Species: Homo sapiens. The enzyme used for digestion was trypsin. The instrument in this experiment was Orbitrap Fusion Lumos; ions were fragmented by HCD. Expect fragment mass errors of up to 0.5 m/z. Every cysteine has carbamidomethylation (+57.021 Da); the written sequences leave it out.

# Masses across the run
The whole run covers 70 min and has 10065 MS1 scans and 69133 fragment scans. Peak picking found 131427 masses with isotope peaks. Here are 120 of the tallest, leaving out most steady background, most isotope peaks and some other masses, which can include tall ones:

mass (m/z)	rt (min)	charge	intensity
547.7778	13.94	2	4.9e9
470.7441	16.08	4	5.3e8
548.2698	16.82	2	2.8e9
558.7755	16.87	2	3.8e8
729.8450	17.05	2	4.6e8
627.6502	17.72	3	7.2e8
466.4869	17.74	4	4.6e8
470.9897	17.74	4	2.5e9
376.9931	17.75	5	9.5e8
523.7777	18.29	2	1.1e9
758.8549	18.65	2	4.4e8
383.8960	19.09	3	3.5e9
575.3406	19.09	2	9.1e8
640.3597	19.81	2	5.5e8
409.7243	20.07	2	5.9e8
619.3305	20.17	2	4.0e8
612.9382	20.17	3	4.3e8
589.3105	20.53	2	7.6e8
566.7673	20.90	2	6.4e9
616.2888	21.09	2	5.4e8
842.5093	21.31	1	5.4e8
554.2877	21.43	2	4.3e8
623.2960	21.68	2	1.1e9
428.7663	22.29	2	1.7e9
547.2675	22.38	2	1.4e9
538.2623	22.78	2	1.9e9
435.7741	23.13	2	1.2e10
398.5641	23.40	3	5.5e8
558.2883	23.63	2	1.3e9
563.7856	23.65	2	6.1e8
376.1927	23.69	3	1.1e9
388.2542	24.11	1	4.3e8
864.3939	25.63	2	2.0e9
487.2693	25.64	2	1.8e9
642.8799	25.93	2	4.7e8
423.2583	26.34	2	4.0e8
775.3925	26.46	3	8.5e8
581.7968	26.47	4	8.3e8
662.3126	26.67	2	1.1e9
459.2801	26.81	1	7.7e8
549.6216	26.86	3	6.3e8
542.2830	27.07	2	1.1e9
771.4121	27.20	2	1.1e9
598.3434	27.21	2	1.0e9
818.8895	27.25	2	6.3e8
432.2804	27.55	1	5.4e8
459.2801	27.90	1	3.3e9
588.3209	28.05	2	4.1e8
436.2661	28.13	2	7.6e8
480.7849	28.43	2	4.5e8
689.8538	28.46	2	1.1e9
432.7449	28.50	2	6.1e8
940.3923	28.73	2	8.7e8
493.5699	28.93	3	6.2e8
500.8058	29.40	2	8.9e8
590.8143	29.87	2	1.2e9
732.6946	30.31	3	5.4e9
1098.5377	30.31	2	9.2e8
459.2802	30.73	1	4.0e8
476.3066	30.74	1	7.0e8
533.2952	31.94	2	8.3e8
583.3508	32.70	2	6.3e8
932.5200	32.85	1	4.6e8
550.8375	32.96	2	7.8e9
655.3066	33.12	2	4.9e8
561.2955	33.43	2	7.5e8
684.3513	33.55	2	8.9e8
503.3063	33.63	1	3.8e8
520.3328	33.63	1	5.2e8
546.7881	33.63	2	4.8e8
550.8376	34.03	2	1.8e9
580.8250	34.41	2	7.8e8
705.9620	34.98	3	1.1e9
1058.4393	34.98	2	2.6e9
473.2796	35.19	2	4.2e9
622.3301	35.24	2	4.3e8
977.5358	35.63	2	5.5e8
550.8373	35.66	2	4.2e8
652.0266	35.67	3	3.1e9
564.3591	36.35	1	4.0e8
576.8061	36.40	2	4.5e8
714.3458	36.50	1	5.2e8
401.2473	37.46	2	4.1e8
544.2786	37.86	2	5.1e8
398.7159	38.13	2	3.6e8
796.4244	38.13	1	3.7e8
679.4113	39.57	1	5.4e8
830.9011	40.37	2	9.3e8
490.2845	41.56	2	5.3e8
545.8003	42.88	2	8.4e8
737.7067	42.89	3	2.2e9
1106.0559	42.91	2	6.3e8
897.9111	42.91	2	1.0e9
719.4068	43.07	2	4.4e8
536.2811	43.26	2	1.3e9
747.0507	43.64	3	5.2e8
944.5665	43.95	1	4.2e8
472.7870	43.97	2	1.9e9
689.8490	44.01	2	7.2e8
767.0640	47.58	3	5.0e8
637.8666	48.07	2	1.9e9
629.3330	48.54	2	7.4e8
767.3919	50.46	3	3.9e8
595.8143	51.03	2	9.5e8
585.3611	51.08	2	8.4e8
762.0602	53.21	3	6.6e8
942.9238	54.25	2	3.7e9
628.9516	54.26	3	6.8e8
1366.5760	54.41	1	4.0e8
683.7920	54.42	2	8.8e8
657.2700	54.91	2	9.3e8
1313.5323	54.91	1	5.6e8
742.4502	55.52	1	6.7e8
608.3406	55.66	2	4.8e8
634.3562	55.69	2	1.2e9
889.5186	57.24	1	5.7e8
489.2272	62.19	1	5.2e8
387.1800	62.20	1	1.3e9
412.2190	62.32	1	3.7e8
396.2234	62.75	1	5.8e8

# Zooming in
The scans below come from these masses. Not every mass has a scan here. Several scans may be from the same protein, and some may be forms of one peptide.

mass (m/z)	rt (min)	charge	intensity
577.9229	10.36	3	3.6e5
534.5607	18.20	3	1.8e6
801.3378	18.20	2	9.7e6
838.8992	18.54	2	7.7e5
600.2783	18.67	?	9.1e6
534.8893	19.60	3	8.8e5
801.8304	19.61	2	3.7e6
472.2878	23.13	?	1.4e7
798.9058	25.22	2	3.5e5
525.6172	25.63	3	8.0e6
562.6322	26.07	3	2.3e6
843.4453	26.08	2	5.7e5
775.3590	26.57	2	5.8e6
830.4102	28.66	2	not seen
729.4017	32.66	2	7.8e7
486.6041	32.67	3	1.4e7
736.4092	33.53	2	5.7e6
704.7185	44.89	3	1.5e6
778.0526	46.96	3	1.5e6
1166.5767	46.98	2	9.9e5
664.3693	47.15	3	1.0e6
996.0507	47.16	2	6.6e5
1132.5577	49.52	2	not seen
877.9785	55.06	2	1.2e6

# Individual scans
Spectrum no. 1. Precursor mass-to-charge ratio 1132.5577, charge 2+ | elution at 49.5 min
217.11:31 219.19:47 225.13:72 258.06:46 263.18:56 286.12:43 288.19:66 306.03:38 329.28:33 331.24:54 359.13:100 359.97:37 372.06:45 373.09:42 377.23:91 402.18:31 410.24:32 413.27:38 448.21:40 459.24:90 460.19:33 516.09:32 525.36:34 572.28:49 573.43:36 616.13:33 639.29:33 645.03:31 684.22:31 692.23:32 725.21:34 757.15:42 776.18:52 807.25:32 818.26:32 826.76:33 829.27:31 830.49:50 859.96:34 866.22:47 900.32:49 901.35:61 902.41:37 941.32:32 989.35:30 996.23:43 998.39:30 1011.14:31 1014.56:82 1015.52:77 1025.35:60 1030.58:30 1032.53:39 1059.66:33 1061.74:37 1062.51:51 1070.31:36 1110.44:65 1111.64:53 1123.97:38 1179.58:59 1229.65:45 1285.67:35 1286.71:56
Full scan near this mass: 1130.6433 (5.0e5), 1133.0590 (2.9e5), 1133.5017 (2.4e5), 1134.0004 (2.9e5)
Peak labels: y3 +ALK (331.24), y4 +A (402.18), y5 +G (459.24), y6 +L (572.28), y9 +AQE (900.32), y10 +N (1014.56), y13 +GTI (1285.67), b2 +AF (219.19), b3 +S (306.03), b4 +A (377.23), b7 +VDT (692.23), b8 +D (807.25), b4-H2O (359.13), p-H2O++ (1123.97), y5 13C (460.19)
Suggested sequence: AFSAVDTDGN(deam)GTINAQELGAALK
Reliability: very low, 35%
Competing matches: AFSAVDTDGNGTIN(deam)AQELGAALK (very low, 35%); AFSAVDTDGNGTINAQ(deam)ELGAALK (very low, 25%)
These differ only in where the modification sits.
Source protein: Calmodulin-like protein 5 (CALML5, Q9NZT1), a common contaminant

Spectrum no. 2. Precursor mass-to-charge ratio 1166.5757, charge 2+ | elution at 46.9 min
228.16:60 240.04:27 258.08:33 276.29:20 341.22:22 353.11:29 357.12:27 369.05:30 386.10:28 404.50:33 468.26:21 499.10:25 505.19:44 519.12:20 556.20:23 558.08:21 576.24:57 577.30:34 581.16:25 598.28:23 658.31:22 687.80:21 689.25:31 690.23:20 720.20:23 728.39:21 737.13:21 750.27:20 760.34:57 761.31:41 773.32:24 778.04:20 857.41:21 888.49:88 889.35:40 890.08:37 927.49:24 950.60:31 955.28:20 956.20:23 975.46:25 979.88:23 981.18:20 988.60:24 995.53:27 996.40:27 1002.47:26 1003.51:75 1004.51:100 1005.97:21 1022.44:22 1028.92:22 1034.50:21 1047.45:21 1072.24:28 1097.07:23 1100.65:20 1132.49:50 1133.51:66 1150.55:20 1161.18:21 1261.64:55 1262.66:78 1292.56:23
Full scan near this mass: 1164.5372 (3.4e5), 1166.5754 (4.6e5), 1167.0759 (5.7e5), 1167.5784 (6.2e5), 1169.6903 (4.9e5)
Peak labels: y2 +TR (276.29), y4 +TQ (505.19), y5 +A (576.24), y6 +L (689.25), y7 +A (760.34), y8 +Q (888.49), y9 +N(deam) (1003.51), y10 +E (1132.49), y11 +E (1261.64), y17++ (988.60), b2 +VQ (228.16), b3 +E (357.12), b5 +QL (598.28), y3-H2O (386.10), b4-NH3 (468.26), b5-NH3 (581.16), a8 (857.41), y8 13C (889.35)
Suggested sequence: VQEQLSSLWEEN(deam)QALATQTR
Reliability: high, 85%
Competing matches: VQEQLSSLWEENQ(deam)ALATQTR (very low, 10%)
These differ only in where the modification sits.
Source protein: Laminin subunit alpha-5 (LAMA5, O15230)

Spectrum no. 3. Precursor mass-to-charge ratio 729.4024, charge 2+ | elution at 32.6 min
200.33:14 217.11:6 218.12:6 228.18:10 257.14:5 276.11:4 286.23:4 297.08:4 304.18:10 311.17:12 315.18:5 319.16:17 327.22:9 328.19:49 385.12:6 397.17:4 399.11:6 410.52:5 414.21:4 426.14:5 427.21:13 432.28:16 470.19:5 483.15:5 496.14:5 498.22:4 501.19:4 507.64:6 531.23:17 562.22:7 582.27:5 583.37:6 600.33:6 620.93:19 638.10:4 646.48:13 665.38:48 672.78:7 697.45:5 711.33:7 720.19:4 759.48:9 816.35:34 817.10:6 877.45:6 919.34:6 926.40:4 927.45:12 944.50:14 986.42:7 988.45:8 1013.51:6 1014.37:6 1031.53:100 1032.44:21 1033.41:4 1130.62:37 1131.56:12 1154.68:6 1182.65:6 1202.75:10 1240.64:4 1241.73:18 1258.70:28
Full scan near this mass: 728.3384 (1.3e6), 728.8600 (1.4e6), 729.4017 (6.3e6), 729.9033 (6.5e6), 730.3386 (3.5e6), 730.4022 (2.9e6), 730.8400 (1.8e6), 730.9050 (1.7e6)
Peak labels: y2 +AK (218.12), y3 +T (319.16), y4 +L (432.28), y5 +V (531.23), y6 +D (646.48), y7 +L (759.48), y8 +G (816.35), y9 +Q (944.50), y10 +S (1031.53), y11 +V (1130.62), y12 +Q (1258.70), b3 +AQQ (328.19), b4 +V (427.21), b9 (927.45), y4-H2O (414.21), y10-H2O (1013.51), y12-NH3 (1241.73), y12-H2O++ (620.93), b3-NH3 (311.17), b5-H2O (496.14), y10 13C (1032.44), y11 13C (1131.56)
Suggested sequence: AQQVSQGLDVLTAK
Reliability: very high, 99%
Competing matches: none close
Source protein: Vinculin (VCL, P18206)

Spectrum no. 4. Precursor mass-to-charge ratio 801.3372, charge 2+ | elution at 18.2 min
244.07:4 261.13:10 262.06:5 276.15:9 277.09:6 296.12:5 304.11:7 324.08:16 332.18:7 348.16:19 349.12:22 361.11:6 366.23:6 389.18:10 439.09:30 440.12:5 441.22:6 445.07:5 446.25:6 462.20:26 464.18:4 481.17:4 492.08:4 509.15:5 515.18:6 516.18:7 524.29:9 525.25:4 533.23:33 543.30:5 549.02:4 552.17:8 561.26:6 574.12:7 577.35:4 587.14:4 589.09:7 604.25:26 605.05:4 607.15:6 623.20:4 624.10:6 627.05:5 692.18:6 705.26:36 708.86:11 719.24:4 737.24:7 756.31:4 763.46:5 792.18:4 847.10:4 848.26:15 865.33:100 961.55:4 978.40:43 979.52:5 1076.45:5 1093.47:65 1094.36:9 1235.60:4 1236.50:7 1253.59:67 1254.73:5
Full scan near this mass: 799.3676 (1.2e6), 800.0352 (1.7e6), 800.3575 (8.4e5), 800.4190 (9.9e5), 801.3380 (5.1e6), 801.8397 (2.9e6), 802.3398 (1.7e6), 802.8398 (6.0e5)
Peak labels: y2 +NK (261.13), y3 +S (348.16), y4 +N (462.20), y5 +A (533.23), y6 +A (604.25), y7 +T (705.26), y8 +C (865.33), y9 +I (978.40), y10 +D (1093.47), y11 +C (1253.59), y12++ +Y (708.86), b3 +GQY (349.12), b4 +C (509.15), b5 +D (624.10), b6 +I (737.24), y2-NH3 (244.07), y5-H2O (515.18), y5-NH3 (516.18), y8-NH3 (848.26), y10-NH3 (1076.45), b3-NH3 (332.18), b4-NH3 (492.08), b5-NH3 (607.15), b6-H2O (719.24), a4 (481.17), y6 13C (605.05), y9 13C (979.52), y10 13C (1094.36), y11 13C (1254.73)
Suggested sequence: GQYCDICTAANSNK
Reliability: very high, 99%
Competing matches: none close
Source protein: Laminin subunit alpha-5 (LAMA5, O15230)

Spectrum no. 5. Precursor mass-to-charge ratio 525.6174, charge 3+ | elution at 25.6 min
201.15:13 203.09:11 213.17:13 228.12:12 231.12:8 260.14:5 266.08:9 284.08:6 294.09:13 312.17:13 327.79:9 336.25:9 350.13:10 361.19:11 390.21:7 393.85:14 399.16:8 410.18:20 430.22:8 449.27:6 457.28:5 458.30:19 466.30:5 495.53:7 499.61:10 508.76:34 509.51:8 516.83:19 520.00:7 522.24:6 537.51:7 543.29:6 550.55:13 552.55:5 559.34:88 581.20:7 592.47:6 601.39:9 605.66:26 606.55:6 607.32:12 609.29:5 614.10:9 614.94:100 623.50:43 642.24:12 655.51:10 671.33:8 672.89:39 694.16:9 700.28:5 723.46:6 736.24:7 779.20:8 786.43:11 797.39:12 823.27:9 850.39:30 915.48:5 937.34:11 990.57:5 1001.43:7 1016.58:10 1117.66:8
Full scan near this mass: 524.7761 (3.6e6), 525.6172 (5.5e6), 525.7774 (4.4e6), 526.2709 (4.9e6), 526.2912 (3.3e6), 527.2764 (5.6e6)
Peak labels: y4 (543.29), y5 +Q (671.33), y5++ (336.25), y6 +D (786.43), y6++ (393.85), y7 +E (915.48), y8 +T (1016.58), y8++ (508.76), y9 +T (1117.66), y10++ +Q (623.50), y11++ +V (672.89), y12++ +T (723.46), b2 +ET (231.12), b9++ (516.83), y9-H2O++ (550.55), b2-H2O (213.17), b3-H2O (312.17), a2 (203.09), b4 or y7++ (458.30), b5 or y9++ (559.34)
Suggested sequence: ETVQTTEDQILK(me)R
Reliability: high, 85%
Competing matches: other (very low, 15%)
Source protein: Vinculin (VCL, P18206)

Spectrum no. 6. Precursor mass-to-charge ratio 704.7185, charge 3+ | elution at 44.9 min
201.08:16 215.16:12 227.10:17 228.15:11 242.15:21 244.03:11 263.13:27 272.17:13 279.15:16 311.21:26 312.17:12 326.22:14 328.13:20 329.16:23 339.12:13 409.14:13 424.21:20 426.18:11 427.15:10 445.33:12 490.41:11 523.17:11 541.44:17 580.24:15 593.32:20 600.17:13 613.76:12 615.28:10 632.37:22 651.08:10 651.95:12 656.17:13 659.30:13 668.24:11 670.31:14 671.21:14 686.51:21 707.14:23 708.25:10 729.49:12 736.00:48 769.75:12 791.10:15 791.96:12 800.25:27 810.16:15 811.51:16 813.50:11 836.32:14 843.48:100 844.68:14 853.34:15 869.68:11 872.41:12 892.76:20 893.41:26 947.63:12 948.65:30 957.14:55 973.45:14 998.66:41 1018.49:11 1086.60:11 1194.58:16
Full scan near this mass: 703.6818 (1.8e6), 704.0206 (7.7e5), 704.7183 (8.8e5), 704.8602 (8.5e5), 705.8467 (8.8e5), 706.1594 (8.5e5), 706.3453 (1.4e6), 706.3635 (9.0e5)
Compared with scan 3, the neutral mass is about 654.34 Da heavier. Recurring here: scan 3's b3. Moved by the same mass: that scan's y2 to 872.41 (y8 here), y3 to 973.45 (y9 here), y4 to 1086.60 (y10 here).
Peak labels: y6 (659.30), y8 +AK(me) (872.41), y9 +T (973.45), y10 +L (1086.60), y11++ +V (593.32), y12++ +D (651.08), y14++ +GL (736.00), y15++ +Q (800.25), y16++ +S (843.48), y18++ +QV (957.14), b3 +AQQ (328.13), b3-NH3 (311.21), b4-H2O (409.14)
Suggested sequence: AQQVSQGLDVLTAK(me)VENAAR
Reliability: moderate, 80%
Competing matches: other (very low, 20%)
Source protein: Vinculin (VCL, P18206), if the peptide is right

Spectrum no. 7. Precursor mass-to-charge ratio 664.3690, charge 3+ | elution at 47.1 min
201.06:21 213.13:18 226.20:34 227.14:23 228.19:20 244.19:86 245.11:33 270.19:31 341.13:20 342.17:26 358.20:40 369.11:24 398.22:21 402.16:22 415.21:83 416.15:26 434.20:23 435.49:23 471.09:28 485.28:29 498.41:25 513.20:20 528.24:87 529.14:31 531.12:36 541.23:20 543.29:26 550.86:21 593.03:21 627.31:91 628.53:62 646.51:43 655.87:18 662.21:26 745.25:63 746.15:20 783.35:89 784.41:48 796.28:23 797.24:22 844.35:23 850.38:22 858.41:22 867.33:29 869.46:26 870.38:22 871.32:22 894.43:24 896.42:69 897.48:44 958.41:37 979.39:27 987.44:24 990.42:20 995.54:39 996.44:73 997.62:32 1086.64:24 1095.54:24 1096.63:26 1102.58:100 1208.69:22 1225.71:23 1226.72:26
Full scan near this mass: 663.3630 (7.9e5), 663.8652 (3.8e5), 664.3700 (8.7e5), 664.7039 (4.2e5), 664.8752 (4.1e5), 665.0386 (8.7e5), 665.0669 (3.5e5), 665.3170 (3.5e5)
Peak labels: y2 +PK (244.19), y3 +N (358.20), y4 +G (415.21), y5 +L (528.24), y6 +V (627.31), y7 +K(fo) (783.35), y8 +L (896.42), y9 +V (995.54), y9++ (498.41), y12++ +NAE (655.87), y13+++ +T (471.09), b8 (796.28), b9 +A (867.33), b9++ (434.20), b10 +E (996.44), b11 +V (1095.54), b12 +L (1208.69), y3-NH3 (341.13), b9-NH3 (850.38), b10-NH3 (979.39), a4 (342.17), y4 13C (416.15), y5 13C (529.14), y7 13C (784.41), y8 13C (897.48), b10 13C (997.62)
Suggested sequence: ALGQNPTNAEVLK(fo)VLGNPK
Reliability: high, 90%
Competing matches: none close
Source protein: Myosin light polypeptide 6 (MYL6, P60660) (or a close relative)

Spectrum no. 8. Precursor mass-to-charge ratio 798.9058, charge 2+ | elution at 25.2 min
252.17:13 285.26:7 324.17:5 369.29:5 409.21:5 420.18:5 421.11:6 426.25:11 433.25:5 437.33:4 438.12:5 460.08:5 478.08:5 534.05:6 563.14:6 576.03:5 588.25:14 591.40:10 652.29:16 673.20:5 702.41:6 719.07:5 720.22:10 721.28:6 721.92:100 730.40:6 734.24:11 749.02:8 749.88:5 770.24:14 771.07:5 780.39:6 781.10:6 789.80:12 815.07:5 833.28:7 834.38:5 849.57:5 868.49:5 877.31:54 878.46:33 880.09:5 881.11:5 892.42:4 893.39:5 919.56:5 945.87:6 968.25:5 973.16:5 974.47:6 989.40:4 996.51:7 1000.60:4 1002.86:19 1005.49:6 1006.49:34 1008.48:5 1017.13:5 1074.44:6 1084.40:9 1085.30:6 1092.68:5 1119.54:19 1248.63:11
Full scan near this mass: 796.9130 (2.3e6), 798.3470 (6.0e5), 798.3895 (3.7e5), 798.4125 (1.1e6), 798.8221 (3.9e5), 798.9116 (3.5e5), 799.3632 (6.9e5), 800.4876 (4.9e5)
Peak labels: y3 +PPR (369.29), y4 +G (426.25), y6 +PE (652.29), y7 +Q (780.39), y8 +P (877.31), y9 +Q(deam) (1006.49), y10 +L (1119.54), y11 +E (1248.63), y13++ +PP (721.92), y14++ +P (770.24), b3 +GPP (252.17), b5 +PE (478.08), b6 +L (591.40), b7 +Q(deam) (720.22), y4-NH3 (409.21), y9-NH3 (989.40), b7-H2O (702.41), p-H2O++ (789.80), y8 13C (878.46)
Suggested sequence: GPPPELQ(deam)PQPEGPPR
Reliability: high, 95%
Competing matches: GPPPELQPQ(deam)PEGPPR (very low, 5%)
These differ only in where the modification sits.
Source protein: Laminin subunit alpha-5 (LAMA5, O15230)

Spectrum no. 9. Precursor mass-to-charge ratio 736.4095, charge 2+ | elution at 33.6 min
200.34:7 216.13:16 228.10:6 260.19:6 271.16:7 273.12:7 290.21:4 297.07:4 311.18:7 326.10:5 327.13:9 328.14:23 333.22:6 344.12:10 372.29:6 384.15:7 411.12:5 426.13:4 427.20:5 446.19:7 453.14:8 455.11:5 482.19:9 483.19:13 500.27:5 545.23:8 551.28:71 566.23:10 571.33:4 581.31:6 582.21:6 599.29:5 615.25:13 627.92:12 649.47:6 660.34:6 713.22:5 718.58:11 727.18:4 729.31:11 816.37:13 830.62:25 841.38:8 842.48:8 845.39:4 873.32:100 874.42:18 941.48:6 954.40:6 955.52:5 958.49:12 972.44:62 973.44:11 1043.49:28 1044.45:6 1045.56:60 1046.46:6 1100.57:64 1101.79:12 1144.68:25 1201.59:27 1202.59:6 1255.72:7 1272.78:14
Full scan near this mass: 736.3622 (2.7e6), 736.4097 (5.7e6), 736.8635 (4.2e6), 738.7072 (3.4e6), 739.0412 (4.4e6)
Peak labels: no ion series assigned
Suggested sequence: unknown

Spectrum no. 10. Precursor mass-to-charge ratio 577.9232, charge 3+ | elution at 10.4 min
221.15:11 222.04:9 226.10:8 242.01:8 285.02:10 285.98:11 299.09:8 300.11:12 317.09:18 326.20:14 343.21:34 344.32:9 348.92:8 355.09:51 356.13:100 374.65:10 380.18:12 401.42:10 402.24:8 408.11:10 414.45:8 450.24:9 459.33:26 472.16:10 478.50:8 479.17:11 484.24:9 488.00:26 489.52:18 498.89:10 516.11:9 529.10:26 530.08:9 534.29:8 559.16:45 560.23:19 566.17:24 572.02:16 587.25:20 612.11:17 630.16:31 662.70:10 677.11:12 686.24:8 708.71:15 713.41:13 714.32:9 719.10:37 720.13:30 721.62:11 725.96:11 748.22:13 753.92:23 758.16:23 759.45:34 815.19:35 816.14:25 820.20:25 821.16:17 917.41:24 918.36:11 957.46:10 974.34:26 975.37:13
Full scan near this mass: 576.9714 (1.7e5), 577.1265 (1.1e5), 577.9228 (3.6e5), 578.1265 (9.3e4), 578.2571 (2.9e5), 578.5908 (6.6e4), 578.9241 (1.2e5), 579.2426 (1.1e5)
Peak labels: y3 +PAR (343.21), y4 +E (472.16), y5 +S (559.16), y6 +C (719.10), y7 +T (820.20), y8 +P (917.41), y8++ (459.33), y9 +G (974.34), b2 +CR (317.09), b4 +PN(deam) (529.10), b5 +T (630.16), b6 +Q (758.16), b7 +G (815.19), b7++ (408.11), b10++ +PTC (587.25), b5-H2O (612.11), p-H2O+++ (572.02), b4 13C (530.08), y5 13C (560.23), y8 13C (918.36), y9 13C (975.37)
Suggested sequence: CRPN(deam)TQGPTCSEPAR
Reliability: high, 95%
Competing matches: none close
Source protein: Laminin subunit alpha-5 (LAMA5, O15230)

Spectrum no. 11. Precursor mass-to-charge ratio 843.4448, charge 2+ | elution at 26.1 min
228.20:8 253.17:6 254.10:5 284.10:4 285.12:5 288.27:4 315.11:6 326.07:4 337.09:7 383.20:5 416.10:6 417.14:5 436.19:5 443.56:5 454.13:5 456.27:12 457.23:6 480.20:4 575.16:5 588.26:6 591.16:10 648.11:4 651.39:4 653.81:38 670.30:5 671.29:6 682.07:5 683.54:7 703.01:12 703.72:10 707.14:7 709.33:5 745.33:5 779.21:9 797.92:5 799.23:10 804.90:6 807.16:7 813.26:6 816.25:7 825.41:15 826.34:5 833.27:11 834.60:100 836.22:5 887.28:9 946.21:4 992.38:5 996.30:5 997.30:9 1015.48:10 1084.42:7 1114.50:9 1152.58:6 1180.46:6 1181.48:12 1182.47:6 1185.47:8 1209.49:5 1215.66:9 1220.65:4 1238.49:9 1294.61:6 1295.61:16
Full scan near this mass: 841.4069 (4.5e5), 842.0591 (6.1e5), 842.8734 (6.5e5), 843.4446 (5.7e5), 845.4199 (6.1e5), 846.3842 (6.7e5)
Peak labels: y6 (745.33), y7 +A (816.25), y8 +A (887.28), y9 +Q (1015.48), y10 +V (1114.50), y11 +T (1215.66), y14++ +K(me)AE (779.21), b6 (671.29), b7 +Q (799.23), y2-H2O (285.12), y9-H2O (997.30), b2-H2O (253.17), b4-NH3 (454.13), b12-H2O (1294.61), b12-NH3 (1295.61), p-H2O++ (834.60)
Suggested sequence: QK(me)AETVQAALEEAQR
Reliability: high, 85%
Competing matches: other (very low, 15%)
Source protein: Laminin subunit beta-2 (LAMB2, P55268)

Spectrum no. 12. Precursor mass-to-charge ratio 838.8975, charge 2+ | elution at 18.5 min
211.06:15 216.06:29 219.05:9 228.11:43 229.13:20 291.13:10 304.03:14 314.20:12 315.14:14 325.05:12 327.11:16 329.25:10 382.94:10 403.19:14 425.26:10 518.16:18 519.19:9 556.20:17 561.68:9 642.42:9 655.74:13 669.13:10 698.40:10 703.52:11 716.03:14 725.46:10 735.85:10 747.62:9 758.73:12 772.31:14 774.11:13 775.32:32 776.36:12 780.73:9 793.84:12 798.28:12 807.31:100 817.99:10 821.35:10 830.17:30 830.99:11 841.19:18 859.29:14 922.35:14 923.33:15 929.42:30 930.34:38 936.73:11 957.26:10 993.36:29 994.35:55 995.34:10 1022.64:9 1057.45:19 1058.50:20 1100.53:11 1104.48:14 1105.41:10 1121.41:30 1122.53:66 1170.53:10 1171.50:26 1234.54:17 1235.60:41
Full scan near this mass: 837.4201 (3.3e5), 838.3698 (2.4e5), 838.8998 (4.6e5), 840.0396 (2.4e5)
Peak labels: y2 +ER (304.03), y3 +V (403.19), y4 +N(deam) (518.16), y6 +QE (775.32), y7 +M(ox) (922.35), y8 +A (993.36), y9 +Q (1121.41), y10 +L (1234.54), y12++ +SQ (725.46), b2 +VQ (228.11), b3 +S (315.14), b5 +QL (556.20), b2-NH3 (211.06), b4-H2O (425.26), p-H2O++ (830.17), y6 13C (776.36)
Suggested sequence: VQSQLQAM(ox)QEN(deam)VER
Reliability: very high, 98%
Competing matches: none close
Source protein: Laminin subunit alpha-5 (LAMA5, O15230)

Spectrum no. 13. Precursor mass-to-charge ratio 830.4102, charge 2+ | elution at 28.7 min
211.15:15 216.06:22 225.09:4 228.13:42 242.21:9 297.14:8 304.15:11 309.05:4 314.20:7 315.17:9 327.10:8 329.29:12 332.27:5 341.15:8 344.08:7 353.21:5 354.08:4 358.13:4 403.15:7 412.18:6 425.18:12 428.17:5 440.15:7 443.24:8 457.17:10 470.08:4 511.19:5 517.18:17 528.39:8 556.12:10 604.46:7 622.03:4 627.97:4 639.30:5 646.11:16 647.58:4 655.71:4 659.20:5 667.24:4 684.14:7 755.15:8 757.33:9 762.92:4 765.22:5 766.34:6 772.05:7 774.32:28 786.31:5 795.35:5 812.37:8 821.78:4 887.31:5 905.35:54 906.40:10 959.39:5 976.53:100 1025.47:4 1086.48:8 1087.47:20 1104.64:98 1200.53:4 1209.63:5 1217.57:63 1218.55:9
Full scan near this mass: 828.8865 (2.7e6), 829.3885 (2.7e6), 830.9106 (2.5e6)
Compared with scan 12, this peptide measures about 16.97 Da lighter. Recurring here: that scan's b2, b3, b5, y2 and y3. Moved by the same mass: scan 12's y7 to 905.35, y8 to 976.53, y9 to 1104.64, y10 to 1217.57.
Peak labels: y2 +ER (304.15), y3 +V (403.15), y4 +N (517.18), y5 +E (646.11), y6 +Q (774.32), y7 +M (905.35), y8 +A (976.53), y9 +Q (1104.64), y10 +L (1217.57), b2 +VQ (228.13), b3 +S (315.17), b4 +Q (443.24), b5 +L (556.12), y6-NH3 (757.33), y7-H2O (887.31), y8-NH3 (959.39), y9-H2O (1086.48), y9-NH3 (1087.47), y10-NH3 (1200.53), b2-NH3 (211.15), b3-H2O (297.14), b4-H2O (425.18), b6-NH3 (667.24), a5 (528.39), y7 13C (906.40), y10 13C (1218.55)
Suggested sequence: VQSQLQAMQENVER
Reliability: very high, 99%
Competing matches: none close
Source protein: Laminin subunit alpha-5 (LAMA5, O15230)

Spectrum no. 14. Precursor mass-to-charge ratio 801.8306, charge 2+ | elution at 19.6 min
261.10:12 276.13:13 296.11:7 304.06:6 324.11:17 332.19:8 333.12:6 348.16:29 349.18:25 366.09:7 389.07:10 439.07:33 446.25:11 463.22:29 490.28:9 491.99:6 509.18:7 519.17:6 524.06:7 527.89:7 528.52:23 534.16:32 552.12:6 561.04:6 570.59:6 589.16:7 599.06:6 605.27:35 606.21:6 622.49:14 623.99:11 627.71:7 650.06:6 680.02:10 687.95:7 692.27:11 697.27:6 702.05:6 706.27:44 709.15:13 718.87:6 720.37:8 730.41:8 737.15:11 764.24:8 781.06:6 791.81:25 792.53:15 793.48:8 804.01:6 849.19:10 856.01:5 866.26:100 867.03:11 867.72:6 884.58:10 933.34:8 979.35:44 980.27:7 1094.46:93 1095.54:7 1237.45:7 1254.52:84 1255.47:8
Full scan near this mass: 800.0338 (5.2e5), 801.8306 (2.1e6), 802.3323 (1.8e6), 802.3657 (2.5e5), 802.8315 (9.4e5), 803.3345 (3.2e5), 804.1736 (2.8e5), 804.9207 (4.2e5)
Against scan 4, the neutral mass is about 0.99 Da heavier. Shared peaks include that scan's b4, b6, y2 and y3.
Peak labels: y2 +NK (261.10), y3 +S (348.16), y4 +N(deam) (463.22), y5 +A (534.16), y6 +A (605.27), y7 +T (706.27), y8 +C (866.26), y9 +I (979.35), y9++ (490.28), y10 +D (1094.46), y11 +C (1254.52), y11++ (627.71), b4 (509.18), b6 +DI (737.15), b11 (1255.47), y8-NH3 (849.19), y13-H2O++ (764.24), b3-NH3 (332.19), b4-NH3 (491.99), a6 or y12++ (709.15), y10 13C (1095.54)
Suggested sequence: GQYCDICTAAN(deam)SNK
Reliability: very high, 98%
Competing matches: none close
Source protein: Laminin subunit alpha-5 (LAMA5, O15230)

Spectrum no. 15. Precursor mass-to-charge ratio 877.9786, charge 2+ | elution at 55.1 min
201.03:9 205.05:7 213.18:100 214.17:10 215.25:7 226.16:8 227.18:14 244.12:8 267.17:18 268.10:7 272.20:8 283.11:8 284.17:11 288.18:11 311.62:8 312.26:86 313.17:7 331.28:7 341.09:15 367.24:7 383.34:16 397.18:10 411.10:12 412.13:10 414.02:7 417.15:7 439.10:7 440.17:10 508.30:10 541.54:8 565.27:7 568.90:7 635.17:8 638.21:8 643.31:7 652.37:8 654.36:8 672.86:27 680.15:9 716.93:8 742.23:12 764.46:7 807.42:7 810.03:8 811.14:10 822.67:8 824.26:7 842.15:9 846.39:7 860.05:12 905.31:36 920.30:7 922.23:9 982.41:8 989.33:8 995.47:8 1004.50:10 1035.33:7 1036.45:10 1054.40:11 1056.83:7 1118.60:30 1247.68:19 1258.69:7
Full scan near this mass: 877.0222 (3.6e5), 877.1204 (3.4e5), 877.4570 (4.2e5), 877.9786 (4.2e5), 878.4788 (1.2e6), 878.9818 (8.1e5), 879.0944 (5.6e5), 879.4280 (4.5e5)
Peak labels: y2 +LR (288.18), y7 (905.31), y8 +V (1004.50), y9 +N (1118.60), y11++ +PE (672.86), b2 +VL (213.18), b3 +V (312.26), b9-H2O (995.47), a3 (284.17), a4 (383.34), y4 or b5 (508.30), b11 or y10 (1247.68)
Suggested sequence: VLVVPENVYSFGYLR
Reliability: very high, 99%
Competing matches: none close
Source protein: Laminin subunit alpha-5 (LAMA5, O15230)

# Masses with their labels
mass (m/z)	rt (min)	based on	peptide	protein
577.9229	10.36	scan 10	CRPN(deam)TQGPTCSEPAR	LAMA5
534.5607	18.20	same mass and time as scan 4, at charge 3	GQYCDICTAANSNK	LAMA5
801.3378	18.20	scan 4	GQYCDICTAANSNK	LAMA5
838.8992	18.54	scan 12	VQSQLQAM(ox)QEN(deam)VER	LAMA5
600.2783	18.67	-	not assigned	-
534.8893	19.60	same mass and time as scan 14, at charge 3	GQYCDICTAAN(deam)SNK	LAMA5
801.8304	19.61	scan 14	GQYCDICTAAN(deam)SNK	LAMA5
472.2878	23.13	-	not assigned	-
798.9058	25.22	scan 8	GPPPELQ(deam)PQPEGPPR (site uncertain)	LAMA5
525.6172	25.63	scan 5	ETVQTTEDQILK(me)R	VCL
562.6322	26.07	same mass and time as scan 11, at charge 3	QK(me)AETVQAALEEAQR	LAMB2
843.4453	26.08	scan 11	QK(me)AETVQAALEEAQR	LAMB2
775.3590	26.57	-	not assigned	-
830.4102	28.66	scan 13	VQSQLQAMQENVER	LAMA5
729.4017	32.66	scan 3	AQQVSQGLDVLTAK	VCL
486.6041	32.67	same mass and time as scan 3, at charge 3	AQQVSQGLDVLTAK	VCL
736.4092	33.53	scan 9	not assigned	-
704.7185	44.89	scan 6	AQQVSQGLDVLTAK(me)VENAAR (uncertain)	VCL, if the peptide is right
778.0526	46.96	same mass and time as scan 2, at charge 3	VQEQLSSLWEEN(deam)QALATQTR (site uncertain)	LAMA5
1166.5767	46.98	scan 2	VQEQLSSLWEEN(deam)QALATQTR (site uncertain)	LAMA5
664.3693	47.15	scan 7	ALGQNPTNAEVLK(fo)VLGNPK	MYL6 (or a close relative)
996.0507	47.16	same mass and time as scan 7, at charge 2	ALGQNPTNAEVLK(fo)VLGNPK	MYL6 (or a close relative)
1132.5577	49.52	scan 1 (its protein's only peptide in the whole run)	AFSAVDTDGN(deam)GTINAQELGAALK (site uncertain)	CALML5, a contaminant (rests on one peptide)
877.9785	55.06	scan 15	VLVVPENVYSFGYLR	LAMA5

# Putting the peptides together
- Scans 2, 4, 8, 10, 12, 13, 14 and 15: 6 peptides of Laminin subunit alpha-5 (LAMA5, O15230). These scans cover residues 100-113, 850-864, 1376-1390, 2352-2371, 2646-2659 and 3229-3243 of its 3695 residues.
- Scans 3 and 5: 2 peptides of Vinculin (VCL, P18206). These scans cover residues 60-72 and 353-366 of its 1134 residues. Scan 6 may belong here too.